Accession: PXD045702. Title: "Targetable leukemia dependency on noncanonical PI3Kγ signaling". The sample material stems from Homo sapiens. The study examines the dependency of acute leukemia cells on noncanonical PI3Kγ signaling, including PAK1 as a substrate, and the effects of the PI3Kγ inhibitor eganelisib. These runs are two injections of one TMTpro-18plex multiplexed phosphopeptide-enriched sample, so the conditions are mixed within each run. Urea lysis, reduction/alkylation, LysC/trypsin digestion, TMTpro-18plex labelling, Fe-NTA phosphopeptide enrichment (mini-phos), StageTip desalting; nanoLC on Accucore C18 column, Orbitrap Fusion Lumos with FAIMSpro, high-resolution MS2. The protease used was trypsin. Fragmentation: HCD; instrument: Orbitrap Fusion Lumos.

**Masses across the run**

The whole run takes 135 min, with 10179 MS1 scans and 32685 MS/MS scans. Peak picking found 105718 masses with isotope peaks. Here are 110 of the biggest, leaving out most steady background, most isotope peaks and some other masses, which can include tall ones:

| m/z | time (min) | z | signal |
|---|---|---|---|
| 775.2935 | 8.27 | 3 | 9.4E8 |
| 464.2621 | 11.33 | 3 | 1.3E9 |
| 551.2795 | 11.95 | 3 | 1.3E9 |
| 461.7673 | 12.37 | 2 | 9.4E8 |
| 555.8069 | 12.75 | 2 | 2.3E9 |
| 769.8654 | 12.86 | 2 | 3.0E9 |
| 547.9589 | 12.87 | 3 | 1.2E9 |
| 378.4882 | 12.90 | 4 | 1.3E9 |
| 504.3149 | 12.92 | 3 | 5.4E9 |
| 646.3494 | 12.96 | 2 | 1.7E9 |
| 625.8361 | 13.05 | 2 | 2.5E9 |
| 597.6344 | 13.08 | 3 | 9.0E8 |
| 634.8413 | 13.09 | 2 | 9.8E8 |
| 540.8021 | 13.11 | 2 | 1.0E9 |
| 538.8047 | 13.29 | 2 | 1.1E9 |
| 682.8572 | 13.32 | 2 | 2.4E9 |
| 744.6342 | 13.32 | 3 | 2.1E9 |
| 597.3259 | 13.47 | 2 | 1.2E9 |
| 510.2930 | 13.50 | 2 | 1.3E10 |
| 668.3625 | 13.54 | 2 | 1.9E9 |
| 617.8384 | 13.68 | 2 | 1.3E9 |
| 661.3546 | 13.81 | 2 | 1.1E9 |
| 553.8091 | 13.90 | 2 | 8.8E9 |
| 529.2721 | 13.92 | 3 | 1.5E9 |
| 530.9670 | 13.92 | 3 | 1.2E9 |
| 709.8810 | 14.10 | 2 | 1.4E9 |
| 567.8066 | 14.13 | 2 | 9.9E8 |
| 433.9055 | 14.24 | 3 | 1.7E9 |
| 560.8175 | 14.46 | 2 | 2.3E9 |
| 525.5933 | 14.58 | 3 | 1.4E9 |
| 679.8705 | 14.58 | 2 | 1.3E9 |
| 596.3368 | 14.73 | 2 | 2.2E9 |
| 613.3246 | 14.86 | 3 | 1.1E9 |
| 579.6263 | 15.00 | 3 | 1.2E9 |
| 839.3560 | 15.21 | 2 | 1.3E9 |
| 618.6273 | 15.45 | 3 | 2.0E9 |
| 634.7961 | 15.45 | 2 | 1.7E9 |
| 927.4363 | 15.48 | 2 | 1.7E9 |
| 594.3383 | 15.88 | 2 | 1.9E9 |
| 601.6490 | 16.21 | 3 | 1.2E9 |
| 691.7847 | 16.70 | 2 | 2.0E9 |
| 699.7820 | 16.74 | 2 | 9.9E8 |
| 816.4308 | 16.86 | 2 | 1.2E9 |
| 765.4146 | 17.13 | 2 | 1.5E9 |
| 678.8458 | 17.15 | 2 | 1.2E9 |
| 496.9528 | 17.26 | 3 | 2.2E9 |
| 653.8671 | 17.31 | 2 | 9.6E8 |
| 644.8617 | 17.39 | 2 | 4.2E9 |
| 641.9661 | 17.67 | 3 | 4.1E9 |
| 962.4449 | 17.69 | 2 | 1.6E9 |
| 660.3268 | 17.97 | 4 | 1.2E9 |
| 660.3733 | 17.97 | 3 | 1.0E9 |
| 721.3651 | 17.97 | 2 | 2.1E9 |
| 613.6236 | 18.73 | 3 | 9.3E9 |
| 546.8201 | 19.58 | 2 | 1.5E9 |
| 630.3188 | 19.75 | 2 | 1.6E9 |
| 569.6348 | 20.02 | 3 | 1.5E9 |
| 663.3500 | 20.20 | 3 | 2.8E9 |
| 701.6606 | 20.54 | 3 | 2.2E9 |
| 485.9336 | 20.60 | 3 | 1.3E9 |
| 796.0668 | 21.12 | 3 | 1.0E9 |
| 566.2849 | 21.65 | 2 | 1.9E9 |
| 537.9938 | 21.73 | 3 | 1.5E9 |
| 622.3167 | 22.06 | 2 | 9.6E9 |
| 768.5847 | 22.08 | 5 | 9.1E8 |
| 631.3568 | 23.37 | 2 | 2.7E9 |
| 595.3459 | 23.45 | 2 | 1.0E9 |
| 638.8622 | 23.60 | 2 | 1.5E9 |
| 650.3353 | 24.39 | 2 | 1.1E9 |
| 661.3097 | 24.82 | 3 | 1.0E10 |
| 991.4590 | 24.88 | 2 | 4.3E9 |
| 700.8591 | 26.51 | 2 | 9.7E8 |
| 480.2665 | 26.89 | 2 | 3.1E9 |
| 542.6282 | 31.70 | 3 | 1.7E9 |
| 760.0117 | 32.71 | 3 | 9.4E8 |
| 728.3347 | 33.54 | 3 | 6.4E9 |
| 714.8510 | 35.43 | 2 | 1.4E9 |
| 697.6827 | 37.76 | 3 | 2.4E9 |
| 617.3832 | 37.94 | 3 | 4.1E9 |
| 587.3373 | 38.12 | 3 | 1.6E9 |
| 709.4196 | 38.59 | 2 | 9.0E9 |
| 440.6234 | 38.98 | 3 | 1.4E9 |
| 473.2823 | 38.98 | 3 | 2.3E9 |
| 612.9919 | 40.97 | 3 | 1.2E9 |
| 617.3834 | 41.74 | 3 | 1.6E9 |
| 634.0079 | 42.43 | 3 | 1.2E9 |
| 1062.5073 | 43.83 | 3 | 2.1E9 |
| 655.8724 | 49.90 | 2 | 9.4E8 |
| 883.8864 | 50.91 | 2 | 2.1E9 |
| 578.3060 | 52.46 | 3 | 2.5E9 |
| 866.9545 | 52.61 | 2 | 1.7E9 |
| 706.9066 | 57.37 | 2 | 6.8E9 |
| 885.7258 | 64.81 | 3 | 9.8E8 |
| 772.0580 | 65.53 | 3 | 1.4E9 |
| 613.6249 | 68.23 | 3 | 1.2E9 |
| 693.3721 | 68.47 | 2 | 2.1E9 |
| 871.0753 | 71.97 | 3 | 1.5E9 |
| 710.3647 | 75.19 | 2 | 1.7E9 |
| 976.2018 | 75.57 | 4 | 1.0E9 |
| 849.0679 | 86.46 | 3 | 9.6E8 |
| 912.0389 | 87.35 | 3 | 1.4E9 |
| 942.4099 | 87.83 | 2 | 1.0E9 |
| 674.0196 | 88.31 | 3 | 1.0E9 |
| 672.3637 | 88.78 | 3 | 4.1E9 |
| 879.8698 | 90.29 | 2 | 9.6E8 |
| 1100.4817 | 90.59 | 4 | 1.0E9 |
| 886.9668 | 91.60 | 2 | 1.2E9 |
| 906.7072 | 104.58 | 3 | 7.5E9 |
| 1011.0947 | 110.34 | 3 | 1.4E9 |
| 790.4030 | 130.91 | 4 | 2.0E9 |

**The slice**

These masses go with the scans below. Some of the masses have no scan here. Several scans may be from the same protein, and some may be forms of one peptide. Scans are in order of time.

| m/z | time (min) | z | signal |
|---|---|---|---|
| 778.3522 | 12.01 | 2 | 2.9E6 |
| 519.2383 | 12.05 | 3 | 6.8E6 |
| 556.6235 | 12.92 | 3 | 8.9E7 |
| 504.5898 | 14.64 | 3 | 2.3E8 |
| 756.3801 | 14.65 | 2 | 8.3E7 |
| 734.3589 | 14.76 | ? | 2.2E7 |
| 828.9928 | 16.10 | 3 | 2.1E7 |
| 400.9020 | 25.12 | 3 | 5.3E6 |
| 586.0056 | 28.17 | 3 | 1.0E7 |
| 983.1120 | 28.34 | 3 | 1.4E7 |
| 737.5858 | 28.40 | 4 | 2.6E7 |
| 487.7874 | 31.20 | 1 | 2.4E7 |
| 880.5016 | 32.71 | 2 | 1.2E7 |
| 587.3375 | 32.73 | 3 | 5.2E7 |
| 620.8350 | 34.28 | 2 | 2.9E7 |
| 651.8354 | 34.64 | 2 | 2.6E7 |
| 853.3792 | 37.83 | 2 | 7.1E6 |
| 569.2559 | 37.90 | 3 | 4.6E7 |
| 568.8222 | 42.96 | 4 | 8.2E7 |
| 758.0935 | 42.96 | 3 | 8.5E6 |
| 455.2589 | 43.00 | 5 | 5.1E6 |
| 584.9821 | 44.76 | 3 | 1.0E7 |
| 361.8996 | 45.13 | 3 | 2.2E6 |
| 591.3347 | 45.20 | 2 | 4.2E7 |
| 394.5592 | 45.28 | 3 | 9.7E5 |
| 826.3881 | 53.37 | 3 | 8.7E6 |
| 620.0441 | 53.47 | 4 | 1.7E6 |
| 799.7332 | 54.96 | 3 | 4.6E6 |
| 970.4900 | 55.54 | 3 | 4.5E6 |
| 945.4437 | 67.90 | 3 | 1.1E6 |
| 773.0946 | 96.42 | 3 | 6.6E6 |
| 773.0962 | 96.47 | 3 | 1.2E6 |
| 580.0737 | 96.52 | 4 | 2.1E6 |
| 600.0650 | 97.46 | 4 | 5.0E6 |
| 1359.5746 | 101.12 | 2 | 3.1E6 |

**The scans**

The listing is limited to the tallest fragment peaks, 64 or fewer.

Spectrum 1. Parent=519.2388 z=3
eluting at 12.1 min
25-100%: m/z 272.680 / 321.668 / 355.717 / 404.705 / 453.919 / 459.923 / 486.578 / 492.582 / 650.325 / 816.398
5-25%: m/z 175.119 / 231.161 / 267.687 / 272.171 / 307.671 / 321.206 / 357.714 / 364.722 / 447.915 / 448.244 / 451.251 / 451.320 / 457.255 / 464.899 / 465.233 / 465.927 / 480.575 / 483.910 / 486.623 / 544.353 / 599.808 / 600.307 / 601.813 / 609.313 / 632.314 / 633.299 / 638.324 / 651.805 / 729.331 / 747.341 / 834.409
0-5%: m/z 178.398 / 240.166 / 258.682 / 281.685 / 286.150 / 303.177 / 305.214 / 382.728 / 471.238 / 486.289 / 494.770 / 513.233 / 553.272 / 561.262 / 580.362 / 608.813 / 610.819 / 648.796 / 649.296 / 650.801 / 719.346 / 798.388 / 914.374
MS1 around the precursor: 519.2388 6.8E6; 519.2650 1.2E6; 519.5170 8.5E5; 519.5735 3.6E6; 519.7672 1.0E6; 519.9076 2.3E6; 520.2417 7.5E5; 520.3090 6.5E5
Fragment ions:
175.119	y1 +R
303.177	y2 +Q
553.272	y4 +SY
650.325	y5 +P
914.374	y7 +PS(ph)
231.161	b1²⁺ +(tmtpro)-R
321.668	b2²⁺ +T(ph)
286.150	y2-NH3
632.314	y5-H2O
633.299	y5-NH3
719.346	y6-H3PO4
816.398	y7-H3PO4
544.353	b2-H3PO4
272.680	b2-H3PO4²⁺
321.206	b3-H3PO4²⁺
404.705	b4-H3PO4²⁺
486.578	p-H3PO4³⁺
513.233	p-H2O³⁺
305.214	tag ion
Best match: (tmtpro)-RT(ph)PS(ph)PSYQR
How sure: 99%
Alternatives: none
Source protein: Zinc finger CCCH domain-containing protein 13 (ZC3H13, Q5T200)

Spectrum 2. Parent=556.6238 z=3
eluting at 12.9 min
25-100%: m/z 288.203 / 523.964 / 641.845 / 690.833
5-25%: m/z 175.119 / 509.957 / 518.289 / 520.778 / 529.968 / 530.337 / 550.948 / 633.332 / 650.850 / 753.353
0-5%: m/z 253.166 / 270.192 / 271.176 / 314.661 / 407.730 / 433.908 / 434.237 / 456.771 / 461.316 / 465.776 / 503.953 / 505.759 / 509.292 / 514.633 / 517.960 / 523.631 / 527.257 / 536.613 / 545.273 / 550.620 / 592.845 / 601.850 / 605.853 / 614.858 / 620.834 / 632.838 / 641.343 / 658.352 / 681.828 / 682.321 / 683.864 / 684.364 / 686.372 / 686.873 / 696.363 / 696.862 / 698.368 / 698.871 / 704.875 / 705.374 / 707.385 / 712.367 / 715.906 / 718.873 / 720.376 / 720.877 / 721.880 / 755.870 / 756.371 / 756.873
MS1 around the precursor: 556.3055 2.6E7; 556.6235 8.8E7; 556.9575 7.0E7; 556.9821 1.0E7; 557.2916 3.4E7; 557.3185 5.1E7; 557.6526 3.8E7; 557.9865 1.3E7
Fragment ions:
175.119	y1 +R
288.203	y2 +L
658.352	y6
407.730	y7²⁺ +R
520.778	y9²⁺ +PE
461.316	b1 +(tmtpro)-R
314.661	b2²⁺ +S(ph)
505.759	b5²⁺ +PER
690.833	b9²⁺
270.192	y2-H2O
271.176	y2-NH3
530.337	b2-H3PO4
456.771	b5-H3PO4²⁺
641.845	b9-H3PO4²⁺
681.828	b9-H2O²⁺
682.321	b9-NH3²⁺
523.964	p-H3PO4³⁺
550.620	p-H2O³⁺
550.948	p-NH3³⁺
Best match: (tmtpro)-RS(ph)PERPTGDLR
How sure: 99%
Alternatives: none
Source protein: Zinc finger CCCH domain-containing protein 13 (ZC3H13, Q5T200)

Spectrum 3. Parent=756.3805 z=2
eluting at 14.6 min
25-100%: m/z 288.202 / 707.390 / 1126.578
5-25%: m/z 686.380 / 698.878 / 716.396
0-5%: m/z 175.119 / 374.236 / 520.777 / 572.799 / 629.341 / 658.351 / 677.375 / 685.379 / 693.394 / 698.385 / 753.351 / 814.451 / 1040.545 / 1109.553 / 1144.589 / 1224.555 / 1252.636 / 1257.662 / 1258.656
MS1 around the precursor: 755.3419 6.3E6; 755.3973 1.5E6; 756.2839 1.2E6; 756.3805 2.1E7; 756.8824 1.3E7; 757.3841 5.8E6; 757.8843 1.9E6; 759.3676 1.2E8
Compared with scan 2, this peptide measures about 156.10 Da lighter. Shared peaks include that scan's y1, y2, y6 and y9²⁺.
Fragment ions:
175.119	y1 +R
288.202	y2 +L
658.351	y6
814.451	y7 +R
1040.545	y9 +PE
520.777	y9²⁺
1224.555	b8
1126.578	b8-H3PO4
707.390	p-H3PO4²⁺
Best match: (tmtpro)-S(ph)PERPTGDLR
How sure: 99%
Alternatives: none
Source protein: Zinc finger CCCH domain-containing protein 13 (ZC3H13, Q5T200)

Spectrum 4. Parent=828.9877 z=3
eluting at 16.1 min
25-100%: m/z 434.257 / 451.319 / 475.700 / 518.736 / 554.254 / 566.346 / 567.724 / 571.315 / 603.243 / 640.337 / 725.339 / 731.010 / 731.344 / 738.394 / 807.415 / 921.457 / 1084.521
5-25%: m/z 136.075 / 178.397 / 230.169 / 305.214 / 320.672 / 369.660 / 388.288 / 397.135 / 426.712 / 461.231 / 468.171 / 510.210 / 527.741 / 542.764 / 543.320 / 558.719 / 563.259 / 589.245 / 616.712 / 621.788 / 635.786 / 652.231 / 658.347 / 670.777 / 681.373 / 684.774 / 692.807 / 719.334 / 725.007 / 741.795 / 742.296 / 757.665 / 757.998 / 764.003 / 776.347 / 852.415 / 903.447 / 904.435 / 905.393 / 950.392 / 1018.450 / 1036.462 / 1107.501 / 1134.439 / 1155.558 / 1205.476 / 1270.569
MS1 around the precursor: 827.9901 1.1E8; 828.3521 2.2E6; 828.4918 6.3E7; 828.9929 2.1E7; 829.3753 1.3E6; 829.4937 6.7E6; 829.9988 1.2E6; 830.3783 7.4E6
Fragment ions:
451.319	y1 +K(tmtpro)
566.346	y2 +D
681.373	y3 +D
738.394	y4 +G
905.393	y5 +S(ph)
434.257	b1 +(tmtpro)-E
571.315	b2 +H
369.660	b3²⁺ +S(ph)
950.392	b5 +PD
475.700	b5²⁺
616.712	b7²⁺ +S(ph)D
652.231	b8²⁺ +A
807.415	y5-H3PO4
921.457	y6-H3PO4
461.231	y6-H3PO4²⁺
1084.521	y7-H3PO4
542.764	y7-H3PO4²⁺
1155.558	y8-H3PO4
640.337	b3-H3PO4
320.672	b3-H3PO4²⁺
852.415	b5-H3PO4
426.712	b5-H3PO4²⁺
510.210	b6-H3PO4²⁺
1134.439	b7-H3PO4
567.724	b7-H3PO4²⁺
1205.476	b8-H3PO4
603.243	b8-H3PO4²⁺
741.795	b10-H3PO4²⁺
543.320	a2
136.075	imm. Y
305.214	tag ion
742.296	b10-H3PO4²⁺ M+1
Best match: (tmtpro)-EHS(ph)PDS(ph)DAYNS(ph)GDDK(tmtpro)
How sure: 99%
Alternatives: none
Source protein: Zinc finger CCCH domain-containing protein 13 (ZC3H13, Q5T200)

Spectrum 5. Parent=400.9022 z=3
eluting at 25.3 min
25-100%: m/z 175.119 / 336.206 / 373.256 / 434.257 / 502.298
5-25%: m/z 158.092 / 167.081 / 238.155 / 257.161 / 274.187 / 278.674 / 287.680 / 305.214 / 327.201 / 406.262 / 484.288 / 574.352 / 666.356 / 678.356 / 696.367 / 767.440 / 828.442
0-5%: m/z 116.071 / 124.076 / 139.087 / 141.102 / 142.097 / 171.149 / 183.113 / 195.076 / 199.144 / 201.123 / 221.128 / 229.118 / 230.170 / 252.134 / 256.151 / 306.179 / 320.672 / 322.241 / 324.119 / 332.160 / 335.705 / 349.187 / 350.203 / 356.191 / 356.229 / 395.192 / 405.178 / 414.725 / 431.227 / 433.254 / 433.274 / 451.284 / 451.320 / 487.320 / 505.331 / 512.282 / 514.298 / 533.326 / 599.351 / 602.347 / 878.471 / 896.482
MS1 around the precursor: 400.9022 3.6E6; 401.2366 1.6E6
Fragment ions:
175.119	y1 +R
274.187	y2 +V
373.256	y3 +V
502.298	y4 +E
599.351	y5 +P
767.440	y7 +VS(-h2o)
434.257	b1 +(tmtpro)-E
533.326	b2 +V
602.347	b3 +S(-h2o)
828.442	b5 +PE
158.092	y1-NH3
257.161	y2-NH3
356.229	y3-NH3
484.288	y4-H2O
406.262	a1
505.331	a2
574.352	a3
139.087	internal S(-h2o)P-CO
167.081	internal S(-h2o)P
171.149	internal VV-CO
199.144	internal VV
201.123	internal EV-CO
229.118	internal EV
395.192	internal VS(-h2o)PE
305.214	tag ion
Best match: (tmtpro)-EVS(-h2o)PEVVR
How sure: 90%
Alternatives: none
Source protein: Zinc finger CCCH domain-containing protein 13 (ZC3H13, Q5T200)

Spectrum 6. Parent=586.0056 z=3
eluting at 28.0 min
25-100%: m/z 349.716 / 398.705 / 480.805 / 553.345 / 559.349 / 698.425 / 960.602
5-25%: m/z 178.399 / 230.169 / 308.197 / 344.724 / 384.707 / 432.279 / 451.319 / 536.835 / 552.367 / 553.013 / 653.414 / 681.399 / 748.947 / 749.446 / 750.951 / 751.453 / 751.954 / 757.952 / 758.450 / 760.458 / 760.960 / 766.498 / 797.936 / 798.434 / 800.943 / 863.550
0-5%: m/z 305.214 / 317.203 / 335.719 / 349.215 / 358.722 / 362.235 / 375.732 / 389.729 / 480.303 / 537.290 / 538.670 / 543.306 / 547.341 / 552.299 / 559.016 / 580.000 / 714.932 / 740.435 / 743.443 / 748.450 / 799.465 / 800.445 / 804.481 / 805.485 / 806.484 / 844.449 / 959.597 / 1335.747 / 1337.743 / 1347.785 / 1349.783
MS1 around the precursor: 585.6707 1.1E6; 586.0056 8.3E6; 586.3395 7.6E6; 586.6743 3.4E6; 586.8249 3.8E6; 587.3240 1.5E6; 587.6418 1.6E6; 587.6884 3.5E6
Fragment ions:
451.319	y1 +K(tmtpro)
552.367	y2 +T
653.414	y3 +T
766.498	y4 +I
863.550	y5 +P
432.279	y5²⁺
960.602	y6 +P
480.805	y6²⁺
362.235	b1 +(tmtpro)-G
308.197	b3²⁺ +PR
398.705	b4²⁺ +T(ph)
552.299	b7²⁺ +PPI
698.425	b4-H3PO4
349.716	b4-H3PO4²⁺
553.345	p-H3PO4³⁺
580.000	p-H2O³⁺
305.214	tag ion
Best match: (tmtpro)-GPRT(ph)PPITTK(tmtpro)
How sure: 99%
Alternatives: none
Source protein: Zinc finger CCCH domain-containing protein 13 (ZC3H13, Q5T200)

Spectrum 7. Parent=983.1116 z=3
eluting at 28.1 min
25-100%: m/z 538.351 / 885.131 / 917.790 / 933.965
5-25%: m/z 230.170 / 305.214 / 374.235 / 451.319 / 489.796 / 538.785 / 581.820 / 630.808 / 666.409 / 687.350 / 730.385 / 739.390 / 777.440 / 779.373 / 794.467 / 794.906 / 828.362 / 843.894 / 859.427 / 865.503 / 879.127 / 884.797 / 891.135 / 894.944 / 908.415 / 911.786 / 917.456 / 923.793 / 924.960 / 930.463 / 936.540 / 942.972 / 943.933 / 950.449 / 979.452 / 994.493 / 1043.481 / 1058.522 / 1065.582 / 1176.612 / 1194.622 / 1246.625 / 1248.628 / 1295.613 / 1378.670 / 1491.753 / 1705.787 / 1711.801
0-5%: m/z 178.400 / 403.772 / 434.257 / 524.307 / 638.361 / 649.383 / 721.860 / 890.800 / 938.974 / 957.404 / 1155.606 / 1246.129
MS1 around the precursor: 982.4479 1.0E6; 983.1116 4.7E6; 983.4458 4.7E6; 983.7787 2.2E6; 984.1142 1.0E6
Fragment ions:
451.319	y1 +K(tmtpro)
538.351	y2 +S
666.409	y3 +Q
794.467	y4 +Q
865.503	y5 +A
936.540	y6 +A
1065.582	y7 +E
1194.622	y8 +E
538.785	b4²⁺
649.383	y3-NH3
777.440	y4-NH3
1176.612	y8-H2O
1378.670	y10-H3PO4
1491.753	y11-H3PO4
403.772	b2-H3PO4²⁺
489.796	b4-H3PO4²⁺
630.808	b6-H3PO4²⁺
687.350	b7-H3PO4²⁺
828.362	b9-H3PO4²⁺
957.404	b11-H3PO4²⁺
950.449	p-H3PO4³⁺
305.214	tag ion
Best match: (tmtpro)-S(ph)K(tmtpro)GDS(ph)DIS(ph)DEEAAQQSK(tmtpro)
How sure: 99%
Alternatives: none
Source protein: Zinc finger CCCH domain-containing protein 13 (ZC3H13, Q5T200)

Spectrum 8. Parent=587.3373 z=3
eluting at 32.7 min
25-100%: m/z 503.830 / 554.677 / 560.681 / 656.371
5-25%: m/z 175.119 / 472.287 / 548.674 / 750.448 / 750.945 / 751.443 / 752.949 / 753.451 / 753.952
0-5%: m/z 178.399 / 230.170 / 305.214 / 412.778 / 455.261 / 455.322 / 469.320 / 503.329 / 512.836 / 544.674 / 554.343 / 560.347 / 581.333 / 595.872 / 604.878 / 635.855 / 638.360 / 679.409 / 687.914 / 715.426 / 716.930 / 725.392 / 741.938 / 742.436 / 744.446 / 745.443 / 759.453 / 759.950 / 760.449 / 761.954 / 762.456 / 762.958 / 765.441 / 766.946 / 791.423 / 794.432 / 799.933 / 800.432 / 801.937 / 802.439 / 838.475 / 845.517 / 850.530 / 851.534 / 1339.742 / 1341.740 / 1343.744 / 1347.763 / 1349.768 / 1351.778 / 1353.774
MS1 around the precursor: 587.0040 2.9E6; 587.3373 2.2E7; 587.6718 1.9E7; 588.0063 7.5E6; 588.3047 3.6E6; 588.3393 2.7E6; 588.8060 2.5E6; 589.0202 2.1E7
Fragment ions:
175.119	y1 +R
472.287	y4 +PSL
656.371	y6 +PS
412.778	b2²⁺ +(tmtpro)-SK(tmtpro)
469.320	b3²⁺ +L
455.261	y4-NH3
638.360	y6-H2O
725.392	y7-H3PO4
838.475	y8-H3PO4
503.830	b4-H3PO4²⁺
595.872	b6-H3PO4²⁺
635.855	b6-H2O²⁺
687.914	b8-H3PO4²⁺
554.677	p-H3PO4³⁺
581.333	p-H2O³⁺
305.214	tag ion
Best match: (tmtpro)-SK(tmtpro)LS(ph)PSPSLR
How sure: 98%
Alternatives: none
Source protein: Zinc finger CCCH domain-containing protein 13 (ZC3H13, Q5T200)

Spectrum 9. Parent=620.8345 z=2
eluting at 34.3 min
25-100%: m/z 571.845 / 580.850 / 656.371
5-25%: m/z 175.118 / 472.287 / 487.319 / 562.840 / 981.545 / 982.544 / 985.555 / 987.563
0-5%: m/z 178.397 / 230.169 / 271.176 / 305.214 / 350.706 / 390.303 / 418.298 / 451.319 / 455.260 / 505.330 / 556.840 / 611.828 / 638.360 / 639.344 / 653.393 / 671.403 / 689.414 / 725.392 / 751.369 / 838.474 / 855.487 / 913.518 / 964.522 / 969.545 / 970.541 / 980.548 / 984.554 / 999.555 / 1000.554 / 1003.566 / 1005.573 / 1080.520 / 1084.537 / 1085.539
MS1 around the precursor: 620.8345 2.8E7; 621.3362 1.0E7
Against scan 8, this peptide measures about 519.34 Da lighter. Recurring here: scan 8's y1, y4 and y6.
Fragment ions:
175.118	y1 +R
472.287	y4 +PSL
656.371	y6 +PS
418.298	b1 +(tmtpro)-L
271.176	y2-NH3
455.260	y4-NH3
638.360	y6-H2O
639.344	y6-NH3
725.392	y7-H3PO4
487.319	b2-H3PO4
671.403	b4-H3PO4
751.369	b4-H2O
855.487	b6-H3PO4
390.303	a1
571.845	p-H3PO4²⁺
611.828	p-H2O²⁺
305.214	tag ion
Best match: (tmtpro)-LS(ph)PSPSLR
How sure: 99%
Alternatives: none
Source protein: Zinc finger CCCH domain-containing protein 13 (ZC3H13, Q5T200)

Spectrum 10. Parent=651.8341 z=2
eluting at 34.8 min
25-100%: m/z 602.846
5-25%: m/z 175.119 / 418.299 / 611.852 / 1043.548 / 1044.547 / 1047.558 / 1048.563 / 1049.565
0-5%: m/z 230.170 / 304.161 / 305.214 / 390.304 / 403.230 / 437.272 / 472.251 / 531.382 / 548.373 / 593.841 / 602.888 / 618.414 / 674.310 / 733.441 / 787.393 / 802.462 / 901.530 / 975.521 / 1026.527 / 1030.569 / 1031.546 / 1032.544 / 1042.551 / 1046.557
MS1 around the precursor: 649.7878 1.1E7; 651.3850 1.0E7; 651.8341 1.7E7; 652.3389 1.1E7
Fragment ions:
175.119	y1 +R
304.161	y2 +E
403.230	y3 +V
418.299	b1 +(tmtpro)-L
531.382	b2 +I
618.414	b3 +S
733.441	b4 +D
472.251	y4-H3PO4
674.310	y6-H3PO4
787.393	y7-H3PO4
802.462	b5-H3PO4
901.530	b6-H3PO4
1030.569	b7-H3PO4
390.304	a1
602.846	p-H3PO4²⁺
305.214	tag ion
Best match: (tmtpro)-LISDS(ph)VER
How sure: 99%
Alternatives: none
Source protein: Zinc finger CCCH domain-containing protein 13 (ZC3H13, Q5T200)

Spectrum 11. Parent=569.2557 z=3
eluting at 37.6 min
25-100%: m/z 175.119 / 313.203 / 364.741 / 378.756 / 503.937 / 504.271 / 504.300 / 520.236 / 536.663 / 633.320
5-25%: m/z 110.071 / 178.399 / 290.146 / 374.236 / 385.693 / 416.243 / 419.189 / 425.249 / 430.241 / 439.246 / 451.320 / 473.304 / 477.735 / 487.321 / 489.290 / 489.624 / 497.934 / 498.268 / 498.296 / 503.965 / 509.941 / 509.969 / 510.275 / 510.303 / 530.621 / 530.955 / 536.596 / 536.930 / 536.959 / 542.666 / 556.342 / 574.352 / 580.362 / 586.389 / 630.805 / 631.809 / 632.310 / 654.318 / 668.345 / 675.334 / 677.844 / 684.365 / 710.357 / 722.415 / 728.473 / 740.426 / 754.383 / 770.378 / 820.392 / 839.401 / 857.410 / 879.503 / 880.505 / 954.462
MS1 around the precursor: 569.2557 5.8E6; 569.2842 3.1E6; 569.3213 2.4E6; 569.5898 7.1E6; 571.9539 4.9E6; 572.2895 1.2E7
Fragment ions:
175.119	y1 +R
290.146	y2 +D
419.189	y3 +E
520.236	y4 +T
633.320	y5 +L
770.378	y6 +H
385.693	y6²⁺
857.410	y7 +S
954.462	y8 +P
477.735	y8²⁺
839.401	y7-H2O
487.321	b2-H3PO4
654.318	b3-H3PO4
536.596	p-H3PO4³⁺
110.071	imm. H
Best match: (tmtpro)-S(ph)LS(ph)PSHLTEDR
How sure: 99%
Alternatives: none
Source protein: Zinc finger CCCH domain-containing protein 13 (ZC3H13, Q5T200)

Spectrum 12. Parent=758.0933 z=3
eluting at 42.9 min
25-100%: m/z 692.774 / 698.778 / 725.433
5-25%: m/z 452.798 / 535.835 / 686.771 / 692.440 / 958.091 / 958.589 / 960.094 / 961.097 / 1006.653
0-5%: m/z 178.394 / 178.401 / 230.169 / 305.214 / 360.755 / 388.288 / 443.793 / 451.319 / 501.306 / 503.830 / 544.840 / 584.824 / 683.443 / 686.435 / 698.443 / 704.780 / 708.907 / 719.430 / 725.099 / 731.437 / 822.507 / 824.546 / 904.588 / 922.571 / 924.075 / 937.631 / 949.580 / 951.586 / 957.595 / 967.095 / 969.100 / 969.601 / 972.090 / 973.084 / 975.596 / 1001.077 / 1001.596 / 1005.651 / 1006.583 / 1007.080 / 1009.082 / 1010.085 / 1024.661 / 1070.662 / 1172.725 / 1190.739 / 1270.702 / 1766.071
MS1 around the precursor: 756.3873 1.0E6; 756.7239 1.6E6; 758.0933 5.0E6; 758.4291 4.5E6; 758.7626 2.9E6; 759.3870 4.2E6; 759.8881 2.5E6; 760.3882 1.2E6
Fragment ions:
451.319	y1 +K(tmtpro)
360.755	y3²⁺ +LR
904.588	y5 +PS
452.798	y5²⁺
584.824	y7²⁺ +PS(ph)
824.546	b2 +(tmtpro)-SK(tmtpro)
937.631	b3 +L
443.793	y5-H2O²⁺
1070.662	y7-H3PO4
535.835	y7-H3PO4²⁺
1006.653	b4-H3PO4
503.830	b4-H3PO4²⁺
1270.702	b6-H3PO4
725.433	p-H3PO4³⁺
305.214	tag ion
Best match: (tmtpro)-SK(tmtpro)LS(ph)PS(ph)PSLRK(tmtpro)
How sure: 95%
Alternatives: none
Source protein: Zinc finger CCCH domain-containing protein 13 (ZC3H13, Q5T200)

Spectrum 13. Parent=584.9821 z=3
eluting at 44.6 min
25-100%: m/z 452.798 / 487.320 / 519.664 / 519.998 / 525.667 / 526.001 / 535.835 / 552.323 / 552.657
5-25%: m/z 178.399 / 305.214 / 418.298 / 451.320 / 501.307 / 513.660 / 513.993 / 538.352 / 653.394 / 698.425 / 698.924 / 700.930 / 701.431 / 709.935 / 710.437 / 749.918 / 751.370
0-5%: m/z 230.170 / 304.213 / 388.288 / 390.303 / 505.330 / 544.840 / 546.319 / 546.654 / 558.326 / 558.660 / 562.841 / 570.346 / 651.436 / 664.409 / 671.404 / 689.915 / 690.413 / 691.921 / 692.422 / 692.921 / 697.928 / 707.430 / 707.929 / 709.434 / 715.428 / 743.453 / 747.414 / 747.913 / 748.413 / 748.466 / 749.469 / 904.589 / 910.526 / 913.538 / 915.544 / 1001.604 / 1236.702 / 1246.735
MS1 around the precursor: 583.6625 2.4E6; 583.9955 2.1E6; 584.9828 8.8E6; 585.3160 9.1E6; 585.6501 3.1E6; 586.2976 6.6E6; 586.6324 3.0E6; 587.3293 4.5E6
Relative to scan 12, the neutral mass is about 519.33 Da lighter. Recurring here: scan 12's y1, y5 and y5²⁺. Shifted by that mass: that scan's b3 to 418.298 (b1 here).
Fragment ions:
451.320	y1 +K(tmtpro)
304.213	y2²⁺ +R
904.589	y5 +PSL
452.798	y5²⁺
418.298	b1 +(tmtpro)-L
535.835	y7-H3PO4²⁺
487.320	b2-H3PO4
751.370	b4-H3PO4
390.303	a1
552.323	p-H3PO4³⁺
305.214	tag ion
552.657	p-H3PO4³⁺ M+1
Best match: (tmtpro)-LS(ph)PS(ph)PSLRK(tmtpro)
How sure: 99%
Alternatives: none
Source protein: Zinc finger CCCH domain-containing protein 13 (ZC3H13, Q5T200)

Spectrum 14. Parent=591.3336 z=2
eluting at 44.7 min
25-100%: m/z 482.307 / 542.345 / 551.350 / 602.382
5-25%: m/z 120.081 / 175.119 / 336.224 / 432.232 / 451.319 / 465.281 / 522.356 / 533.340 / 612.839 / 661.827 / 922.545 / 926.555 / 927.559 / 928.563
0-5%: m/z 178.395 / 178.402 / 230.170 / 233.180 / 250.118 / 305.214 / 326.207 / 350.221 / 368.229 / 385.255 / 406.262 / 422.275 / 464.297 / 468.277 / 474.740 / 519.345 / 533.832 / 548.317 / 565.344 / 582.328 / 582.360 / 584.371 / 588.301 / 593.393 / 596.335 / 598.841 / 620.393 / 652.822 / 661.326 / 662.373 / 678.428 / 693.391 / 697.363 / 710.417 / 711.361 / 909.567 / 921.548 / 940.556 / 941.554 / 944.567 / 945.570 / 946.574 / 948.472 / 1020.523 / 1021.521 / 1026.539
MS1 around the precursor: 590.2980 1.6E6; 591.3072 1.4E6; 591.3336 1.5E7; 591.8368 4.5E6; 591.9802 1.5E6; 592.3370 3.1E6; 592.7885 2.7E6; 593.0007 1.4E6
Fragment ions:
175.119	y1 +R
385.255	y3 +PL
482.307	y4 +P
406.262	b1 +(tmtpro)-T
519.345	b2 +L
368.229	y3-NH3
464.297	y4-H2O
465.281	y4-NH3
565.344	y5-H3PO4
678.428	y6-H3PO4
602.382	b3-H3PO4
909.567	b6-H3PO4
542.345	p-H3PO4²⁺
582.328	p-H2O²⁺
305.214	tag ion
Best match: (tmtpro)-TLT(ph)PPLR
How sure: 99%
Alternatives: none
Source protein: Zinc finger CCCH domain-containing protein 13 (ZC3H13, Q5T200)

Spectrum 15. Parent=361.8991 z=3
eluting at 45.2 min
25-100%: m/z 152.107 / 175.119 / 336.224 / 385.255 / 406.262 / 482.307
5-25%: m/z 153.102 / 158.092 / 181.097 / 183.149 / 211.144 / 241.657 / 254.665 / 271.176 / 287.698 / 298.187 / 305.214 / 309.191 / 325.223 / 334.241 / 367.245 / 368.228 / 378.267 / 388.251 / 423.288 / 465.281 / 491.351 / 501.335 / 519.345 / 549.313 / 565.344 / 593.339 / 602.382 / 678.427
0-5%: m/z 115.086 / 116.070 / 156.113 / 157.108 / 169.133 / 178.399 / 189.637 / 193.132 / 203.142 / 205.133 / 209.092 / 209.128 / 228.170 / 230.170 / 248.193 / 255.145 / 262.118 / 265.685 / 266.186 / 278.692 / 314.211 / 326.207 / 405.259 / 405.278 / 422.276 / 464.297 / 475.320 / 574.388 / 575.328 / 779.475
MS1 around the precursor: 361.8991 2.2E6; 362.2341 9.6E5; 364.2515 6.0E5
Relative to scan 14, this peptide measures about 97.98 Da lighter. The peaks in common include that scan's b1, b2, y1, y3 and y4.
Fragment ions:
175.119	y1 +R
385.255	y3 +PL
193.132	y3²⁺
482.307	y4 +P
241.657	y4²⁺
565.344	y5 +T(-h2o)
678.427	y6 +L
406.262	b1 +(tmtpro)-T
519.345	b2 +L
602.382	b3 +T(-h2o)
157.108	y1-H2O
158.092	y1-NH3
271.176	y2-NH3
367.245	y3-H2O
368.228	y3-NH3
464.297	y4-H2O
465.281	y4-NH3
501.335	b2-H2O
378.267	a1
491.351	a2
574.388	a3
153.102	internal T(-h2o)P-CO
181.097	internal T(-h2o)P
183.149	internal PL-CO
211.144	internal PL
305.214	tag ion
Best match: (tmtpro)-TLT(-h2o)PPLR
How sure: 90%
Alternatives: none
Source protein: Zinc finger CCCH domain-containing protein 13 (ZC3H13, Q5T200)

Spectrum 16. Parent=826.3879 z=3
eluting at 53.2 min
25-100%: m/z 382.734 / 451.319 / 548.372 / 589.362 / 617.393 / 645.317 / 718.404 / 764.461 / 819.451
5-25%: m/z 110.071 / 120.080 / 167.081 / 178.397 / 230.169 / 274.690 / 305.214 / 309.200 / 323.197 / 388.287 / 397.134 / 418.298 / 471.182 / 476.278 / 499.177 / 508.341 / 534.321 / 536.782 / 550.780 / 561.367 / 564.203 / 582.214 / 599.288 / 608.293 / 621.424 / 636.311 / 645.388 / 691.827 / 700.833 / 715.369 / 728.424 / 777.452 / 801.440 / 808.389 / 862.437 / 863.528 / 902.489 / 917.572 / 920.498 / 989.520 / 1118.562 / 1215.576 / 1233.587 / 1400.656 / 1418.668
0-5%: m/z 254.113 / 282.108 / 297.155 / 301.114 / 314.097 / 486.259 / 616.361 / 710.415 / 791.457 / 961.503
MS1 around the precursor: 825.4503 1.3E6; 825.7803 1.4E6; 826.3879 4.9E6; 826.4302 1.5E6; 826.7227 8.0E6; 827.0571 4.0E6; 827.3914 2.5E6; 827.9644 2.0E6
Fragment ions:
451.319	y1 +K(tmtpro)
548.372	y2 +P
274.690	y2²⁺
715.369	y3 +S(ph)
862.437	y4 +F
961.503	y5 +V
476.278	b2 +(tmtpro)-GN
589.362	b3 +I
718.404	b4 +E
819.451	b5 +T
920.498	b6 +T
617.393	y3-H3PO4
309.200	y3-H3PO4²⁺
764.461	y4-H3PO4
382.734	y4-H3PO4²⁺
863.528	y5-H3PO4
801.440	b5-H2O
902.489	b6-H2O
989.520	b7-H3PO4
1118.562	b8-H3PO4
1233.587	b9-H3PO4
1418.668	b11-H3PO4
561.367	a3
791.457	a5
301.114	internal DGQ
120.080	imm. F
305.214	tag ion
Best match: (tmtpro)-GNIETTS(ph)EDGQVFS(ph)PK(tmtpro)
How sure: 98%
Alternatives: none
Source protein: Zinc finger CCCH domain-containing protein 13 (ZC3H13, Q5T200)

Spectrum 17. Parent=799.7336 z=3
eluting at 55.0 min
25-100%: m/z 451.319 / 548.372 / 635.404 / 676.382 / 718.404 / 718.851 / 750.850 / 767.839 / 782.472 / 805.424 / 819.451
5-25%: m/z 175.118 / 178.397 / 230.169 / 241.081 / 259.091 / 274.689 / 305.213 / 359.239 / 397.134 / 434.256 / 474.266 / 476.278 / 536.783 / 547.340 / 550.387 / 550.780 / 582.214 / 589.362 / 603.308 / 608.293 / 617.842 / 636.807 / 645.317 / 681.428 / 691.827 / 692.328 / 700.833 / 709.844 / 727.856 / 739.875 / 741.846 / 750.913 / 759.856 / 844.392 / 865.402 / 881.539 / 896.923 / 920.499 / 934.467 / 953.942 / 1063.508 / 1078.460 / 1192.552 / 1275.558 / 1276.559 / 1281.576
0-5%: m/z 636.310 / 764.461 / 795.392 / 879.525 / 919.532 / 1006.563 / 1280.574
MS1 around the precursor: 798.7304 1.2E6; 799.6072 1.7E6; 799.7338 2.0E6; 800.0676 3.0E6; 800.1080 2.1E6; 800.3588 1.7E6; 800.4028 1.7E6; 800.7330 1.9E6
Relative to scan 16, this peptide measures about 79.96 Da lighter. Recurring here: scan 16's b2, b3, b4, b5, b6, y1, y2 and y2²⁺. Moved by the same mass: that scan's y3 to 635.404, y4 to 782.472, y5 to 881.539.
Fragment ions:
451.319	y1 +K(tmtpro)
548.372	y2 +P
274.689	y2²⁺
635.404	y3 +S
782.472	y4 +F
881.539	y5 +V
476.278	b2 +(tmtpro)-GN
589.362	b3 +I
718.404	b4 +E
819.451	b5 +T
920.499	b6 +T
764.461	y4-H2O
305.213	tag ion
Best match: (tmtpro)-GNIETTS(ph)EDGQVFSPK(tmtpro)
How sure: 95%
Alternatives: none
Source protein: Zinc finger CCCH domain-containing protein 13 (ZC3H13, Q5T200)

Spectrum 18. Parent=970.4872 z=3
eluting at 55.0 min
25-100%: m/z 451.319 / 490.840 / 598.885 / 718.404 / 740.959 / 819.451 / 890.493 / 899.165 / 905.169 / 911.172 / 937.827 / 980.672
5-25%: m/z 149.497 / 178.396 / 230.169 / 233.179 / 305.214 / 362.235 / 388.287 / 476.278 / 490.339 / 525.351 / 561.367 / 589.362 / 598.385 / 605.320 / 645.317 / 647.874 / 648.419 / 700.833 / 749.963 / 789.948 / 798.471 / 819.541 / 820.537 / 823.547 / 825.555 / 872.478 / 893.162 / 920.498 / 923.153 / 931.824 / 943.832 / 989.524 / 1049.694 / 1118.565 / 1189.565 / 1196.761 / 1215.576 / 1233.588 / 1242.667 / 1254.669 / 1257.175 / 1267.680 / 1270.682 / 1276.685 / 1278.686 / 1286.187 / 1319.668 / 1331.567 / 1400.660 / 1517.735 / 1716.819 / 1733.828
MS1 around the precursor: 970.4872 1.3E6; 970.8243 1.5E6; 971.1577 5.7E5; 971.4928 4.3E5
Relative to scan 16, the neutral mass is about 432.30 Da heavier. Recurring here: that scan's b2, b3, b4, b5, b6 and y1. Moved by the same mass, divided by the ion's charge: scan 16's y2 to 980.672 (y3 here), y2²⁺ to 490.840 (y3²⁺ here).
Fragment ions:
451.319	y1 +K(tmtpro)
980.672	y3 +PK(tmtpro)
490.840	y3²⁺
647.874	y5²⁺ +FS(ph)
789.948	y8²⁺ +GQV
362.235	b1 +(tmtpro)-G
476.278	b2 +N
589.362	b3 +I
718.404	b4 +E
819.451	b5 +T
920.498	b6 +T
1331.567	b9 +S(ph)ED
1049.694	y4-H3PO4
525.351	y4-H3PO4²⁺
1196.761	y5-H3PO4
598.885	y5-H3PO4²⁺
648.419	y6-H3PO4²⁺
740.959	y8-H3PO4²⁺
798.471	y9-H3PO4²⁺
989.524	b7-H3PO4
1118.565	b8-H3PO4
1233.588	b9-H3PO4
1517.735	b12-H3PO4
561.367	a3
937.827	p-H3PO4³⁺
305.214	tag ion
Best match: (tmtpro)-GNIETTS(ph)EDGQVFS(ph)PK(tmtpro)K(tmtpro)
How sure: 95%
Alternatives: none
Source protein: Zinc finger CCCH domain-containing protein 13 (ZC3H13, Q5T200)

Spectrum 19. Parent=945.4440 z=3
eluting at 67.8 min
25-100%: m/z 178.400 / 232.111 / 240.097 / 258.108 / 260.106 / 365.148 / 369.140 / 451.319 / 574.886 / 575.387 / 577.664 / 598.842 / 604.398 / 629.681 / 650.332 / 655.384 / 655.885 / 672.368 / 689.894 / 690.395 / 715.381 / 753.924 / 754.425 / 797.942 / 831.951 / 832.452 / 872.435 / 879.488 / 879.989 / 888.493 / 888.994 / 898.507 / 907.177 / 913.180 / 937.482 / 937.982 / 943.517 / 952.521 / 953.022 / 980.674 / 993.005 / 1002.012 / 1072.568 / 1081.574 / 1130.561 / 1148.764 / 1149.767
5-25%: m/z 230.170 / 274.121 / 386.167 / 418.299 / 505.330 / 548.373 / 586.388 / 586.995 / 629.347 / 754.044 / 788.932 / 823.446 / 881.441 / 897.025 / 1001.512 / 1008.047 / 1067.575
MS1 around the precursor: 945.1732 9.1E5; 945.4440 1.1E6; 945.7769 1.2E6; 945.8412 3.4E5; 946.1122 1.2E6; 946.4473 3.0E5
Fragment ions:
365.148	y3 +C(cam)VS
650.332	b3 +(tmtpro)-TED
598.842	b5²⁺ +NK(tmtpro)
655.384	b6²⁺ +L
689.894	b7-H3PO4²⁺
753.924	b8-H3PO4²⁺
937.482	b11-H3PO4²⁺
1001.512	b12-H3PO4²⁺
655.885	b6²⁺ M+1
690.395	b7-H3PO4²⁺ M+1
754.425	b8-H3PO4²⁺ M+1
937.982	b11-H3PO4²⁺ M+1
Best match: (tmtpro)-TEDNK(tmtpro)LS(ph)QSS(ph)IQQELC(cam)VS
How sure: 60%
Alternatives: (tmtpro)-TEDNK(tmtpro)LS(ph)QS(ph)SIQQELC(cam)VS - 30%
Source protein: Zinc finger CCCH domain-containing protein 13 (ZC3H13, Q5T200)

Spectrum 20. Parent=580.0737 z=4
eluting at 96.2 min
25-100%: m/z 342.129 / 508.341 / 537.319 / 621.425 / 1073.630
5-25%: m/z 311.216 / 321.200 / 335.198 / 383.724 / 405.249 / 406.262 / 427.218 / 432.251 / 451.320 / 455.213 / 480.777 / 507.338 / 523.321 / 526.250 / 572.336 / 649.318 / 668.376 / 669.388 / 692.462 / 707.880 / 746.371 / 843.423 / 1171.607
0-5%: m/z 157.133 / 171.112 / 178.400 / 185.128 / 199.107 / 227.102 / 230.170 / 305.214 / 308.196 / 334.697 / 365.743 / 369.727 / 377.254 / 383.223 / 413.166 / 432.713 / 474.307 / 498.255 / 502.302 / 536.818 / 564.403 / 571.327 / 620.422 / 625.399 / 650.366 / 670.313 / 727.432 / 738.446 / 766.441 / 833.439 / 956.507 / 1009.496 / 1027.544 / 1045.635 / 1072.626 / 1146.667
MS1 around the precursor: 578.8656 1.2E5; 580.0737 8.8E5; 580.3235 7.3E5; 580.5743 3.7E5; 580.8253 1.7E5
Fragment ions:
451.320	y1 +K(tmtpro)
508.341	y2 +G
621.425	y3 +L
311.216	y3²⁺
692.462	y4 +A
1146.667	y8
727.432	y11²⁺ +PPI
956.507	y15²⁺
406.262	b1 +(tmtpro)-T
670.313	b3 +PS(ph)
1171.607	b8
572.336	b3-H3PO4
669.388	b4-H3PO4
766.441	b5-H3PO4
1073.630	b8-H3PO4
157.133	internal IA-CO
171.112	internal LG
185.128	internal IA
199.107	internal PE-CO
227.102	internal PE
308.196	internal PPI
342.129	internal PED
405.249	internal PPPI
455.213	internal IPED
502.302	internal PPPPI
526.250	internal PEDIA
649.318	internal PPIPED
305.214	tag ion
Best match: (tmtpro)-TPS(ph)PPPPIPEDIALGK(tmtpro)
How sure: 99%
Alternatives: none
Source protein: Zinc finger CCCH domain-containing protein 13 (ZC3H13, Q5T200)

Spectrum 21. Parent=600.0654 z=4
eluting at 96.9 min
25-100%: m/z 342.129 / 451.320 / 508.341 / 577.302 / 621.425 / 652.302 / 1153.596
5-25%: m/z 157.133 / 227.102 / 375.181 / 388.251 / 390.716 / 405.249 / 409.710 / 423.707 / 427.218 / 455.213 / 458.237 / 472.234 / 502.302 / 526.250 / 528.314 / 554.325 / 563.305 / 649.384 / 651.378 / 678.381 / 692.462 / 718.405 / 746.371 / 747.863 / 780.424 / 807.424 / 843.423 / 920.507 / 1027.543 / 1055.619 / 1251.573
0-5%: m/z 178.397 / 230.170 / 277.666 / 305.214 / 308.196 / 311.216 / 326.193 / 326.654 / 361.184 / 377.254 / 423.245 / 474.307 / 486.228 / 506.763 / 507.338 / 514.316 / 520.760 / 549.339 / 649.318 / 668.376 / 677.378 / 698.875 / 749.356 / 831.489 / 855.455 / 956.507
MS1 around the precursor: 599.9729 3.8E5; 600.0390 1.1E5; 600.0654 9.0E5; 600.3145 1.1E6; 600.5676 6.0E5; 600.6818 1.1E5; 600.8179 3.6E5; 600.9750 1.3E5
Against scan 20, the neutral mass is about 79.97 Da heavier. Recurring here: that scan's y1, y2, y3, y3²⁺, y4 and y15²⁺. Moved by the same mass: scan 20's b1 to 486.228, b8 to 1251.573.
Fragment ions:
451.320	y1 +K(tmtpro)
508.341	y2 +G
621.425	y3 +L
311.216	y3²⁺
692.462	y4 +A
956.507	y15²⁺
486.228	b1 +(tmtpro)-T(ph)
1251.573	b8
652.302	b3-H3PO4
749.356	b4-H3PO4
1153.596	b8-H3PO4
458.237	a1
308.196	internal PPI
342.129	internal PED
405.249	internal PPPI
455.213	internal IPED
502.302	internal PPPPI
526.250	internal PEDIA
649.318	internal PPIPED
305.214	tag ion
Best match: (tmtpro)-T(ph)PS(ph)PPPPIPEDIALGK(tmtpro)
How sure: 99%
Alternatives: none
Source protein: Zinc finger CCCH domain-containing protein 13 (ZC3H13, Q5T200)

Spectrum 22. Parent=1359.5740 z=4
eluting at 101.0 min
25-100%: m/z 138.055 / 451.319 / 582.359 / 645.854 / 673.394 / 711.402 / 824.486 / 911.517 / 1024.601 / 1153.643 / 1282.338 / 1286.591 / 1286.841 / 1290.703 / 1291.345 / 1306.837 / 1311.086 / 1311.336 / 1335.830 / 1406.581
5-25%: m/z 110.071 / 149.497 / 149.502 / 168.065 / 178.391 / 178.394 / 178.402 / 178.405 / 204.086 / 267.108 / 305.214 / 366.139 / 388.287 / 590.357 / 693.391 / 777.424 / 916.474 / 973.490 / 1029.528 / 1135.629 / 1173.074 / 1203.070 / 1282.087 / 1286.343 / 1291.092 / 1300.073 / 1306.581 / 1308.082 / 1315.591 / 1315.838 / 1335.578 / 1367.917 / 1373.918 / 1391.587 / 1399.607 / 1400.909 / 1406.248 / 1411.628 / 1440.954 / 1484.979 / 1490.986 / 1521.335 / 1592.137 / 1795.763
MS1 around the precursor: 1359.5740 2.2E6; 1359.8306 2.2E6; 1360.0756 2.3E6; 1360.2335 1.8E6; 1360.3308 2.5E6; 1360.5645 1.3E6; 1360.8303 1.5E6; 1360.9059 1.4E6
Fragment ions:
451.319	y1 +K(tmtpro)
582.359	y2 +M
711.402	y3 +E
824.486	y4 +L
911.517	y5 +S
1024.601	y6 +L
1153.643	y7 +E
1290.703	y8 +H
645.854	y8²⁺
1029.528	y14²⁺
590.357	b2 +(tmtpro)-ER
693.391	y3-H2O
1135.629	y7-H2O
673.394	b3-H3PO4
1795.763	b12-H3PO4
267.108	internal HE
110.071	imm. H
305.214	tag ion
Best match: (tmtpro)-ERT(ph)PES(ph)EEENVEWETNRDDS(ph)DNGDINYDYVHELSLEMK(tmtpro)
How sure: 50%
Alternatives: (tmtpro)-ERT(ph)PES(ph)EEENVEWET(ph)NRDDSDNGDINYDYVHELSLEMK(tmtpro) - 20%; (tmtpro)-ERT(ph)PESEEENVEWET(ph)NRDDS(ph)DNGDINYDYVHELSLEMK(tmtpro) - 10%
Source protein: Zinc finger CCCH domain-containing protein 13 (ZC3H13, Q5T200), if the peptide is right

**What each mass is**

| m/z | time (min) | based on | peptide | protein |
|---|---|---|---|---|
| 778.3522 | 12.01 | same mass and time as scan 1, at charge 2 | (tmtpro)-RT(ph)PS(ph)PSYQR | ZC3H13 |
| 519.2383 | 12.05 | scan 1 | (tmtpro)-RT(ph)PS(ph)PSYQR | ZC3H13 |
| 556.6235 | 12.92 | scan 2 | (tmtpro)-RS(ph)PERPTGDLR | ZC3H13 |
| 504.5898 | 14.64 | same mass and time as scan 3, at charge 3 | (tmtpro)-S(ph)PERPTGDLR | ZC3H13 |
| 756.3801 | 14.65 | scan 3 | (tmtpro)-S(ph)PERPTGDLR | ZC3H13 |
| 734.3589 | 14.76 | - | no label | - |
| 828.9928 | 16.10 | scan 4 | (tmtpro)-EHS(ph)PDS(ph)DAYNS(ph)GDDK(tmtpro) | ZC3H13 |
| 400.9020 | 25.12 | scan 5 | (tmtpro)-EVS(-h2o)PEVVR | ZC3H13 |
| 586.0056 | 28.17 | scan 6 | (tmtpro)-GPRT(ph)PPITTK(tmtpro) | ZC3H13 |
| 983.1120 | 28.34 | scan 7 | (tmtpro)-S(ph)K(tmtpro)GDS(ph)DIS(ph)DEEAAQQSK(tmtpro) | ZC3H13 |
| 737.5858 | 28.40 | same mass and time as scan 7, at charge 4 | (tmtpro)-S(ph)K(tmtpro)GDS(ph)DIS(ph)DEEAAQQSK(tmtpro) | ZC3H13 |
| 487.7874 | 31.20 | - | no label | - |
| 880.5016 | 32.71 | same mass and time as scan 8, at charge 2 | (tmtpro)-SK(tmtpro)LS(ph)PSPSLR | ZC3H13 |
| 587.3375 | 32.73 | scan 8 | (tmtpro)-SK(tmtpro)LS(ph)PSPSLR | ZC3H13 |
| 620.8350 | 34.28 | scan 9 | (tmtpro)-LS(ph)PSPSLR | ZC3H13 |
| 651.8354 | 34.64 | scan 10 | (tmtpro)-LISDS(ph)VER | ZC3H13 |
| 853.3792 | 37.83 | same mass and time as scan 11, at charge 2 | (tmtpro)-S(ph)LS(ph)PSHLTEDR | ZC3H13 |
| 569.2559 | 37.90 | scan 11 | (tmtpro)-S(ph)LS(ph)PSHLTEDR | ZC3H13 |
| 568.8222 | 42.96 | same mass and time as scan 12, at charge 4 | (tmtpro)-SK(tmtpro)LS(ph)PS(ph)PSLRK(tmtpro) | ZC3H13 |
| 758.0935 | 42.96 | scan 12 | (tmtpro)-SK(tmtpro)LS(ph)PS(ph)PSLRK(tmtpro) | ZC3H13 |
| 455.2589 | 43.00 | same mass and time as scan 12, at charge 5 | (tmtpro)-SK(tmtpro)LS(ph)PS(ph)PSLRK(tmtpro) | ZC3H13 |
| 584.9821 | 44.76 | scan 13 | (tmtpro)-LS(ph)PS(ph)PSLRK(tmtpro) | ZC3H13 |
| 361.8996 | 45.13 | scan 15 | (tmtpro)-TLT(-h2o)PPLR | ZC3H13 |
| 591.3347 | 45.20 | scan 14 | (tmtpro)-TLT(ph)PPLR | ZC3H13 |
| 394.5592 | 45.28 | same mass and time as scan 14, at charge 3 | (tmtpro)-TLT(ph)PPLR | ZC3H13 |
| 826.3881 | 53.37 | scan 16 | (tmtpro)-GNIETTS(ph)EDGQVFS(ph)PK(tmtpro) | ZC3H13 |
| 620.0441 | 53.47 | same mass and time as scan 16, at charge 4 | (tmtpro)-GNIETTS(ph)EDGQVFS(ph)PK(tmtpro) | ZC3H13 |
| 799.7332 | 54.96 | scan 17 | (tmtpro)-GNIETTS(ph)EDGQVFSPK(tmtpro) | ZC3H13 |
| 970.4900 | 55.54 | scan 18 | (tmtpro)-GNIETTS(ph)EDGQVFS(ph)PK(tmtpro)K(tmtpro) | ZC3H13 |
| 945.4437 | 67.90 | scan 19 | (tmtpro)-TEDNK(tmtpro)LS(ph)QSS(ph)IQQELC(cam)VS (site uncertain) | ZC3H13 |
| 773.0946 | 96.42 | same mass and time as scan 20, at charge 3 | (tmtpro)-TPS(ph)PPPPIPEDIALGK(tmtpro) | ZC3H13 |
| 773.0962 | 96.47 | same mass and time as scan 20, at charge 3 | (tmtpro)-TPS(ph)PPPPIPEDIALGK(tmtpro) | ZC3H13 |
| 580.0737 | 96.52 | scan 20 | (tmtpro)-TPS(ph)PPPPIPEDIALGK(tmtpro) | ZC3H13 |
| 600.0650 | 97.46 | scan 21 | (tmtpro)-T(ph)PS(ph)PPPPIPEDIALGK(tmtpro) | ZC3H13 |
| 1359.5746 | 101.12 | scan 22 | (tmtpro)-ERT(ph)PES(ph)EEENVEWETNRDDS(ph)DNGDINYDYVHELSLEMK(tmtpro) (uncertain) | ZC3H13, if the peptide is right |

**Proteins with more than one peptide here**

- Scans 1, 2, 3, 4, 5, 6, 7, 8, 9, 10, 11, 12, 13, 14, 15, 16, 17, 18, 19, 20 and 21: 18 peptides of Zinc finger CCCH domain-containing protein 13 (ZC3H13, Q5T200). These scans cover residues 76-86, 196-214, 263-278, 353-368, 843-857, 875-885, 980-996, 1010-1026, 1030-1039, 1362-1369 and 1651-1668 of its 1668 residues. Scan 22 may belong here too.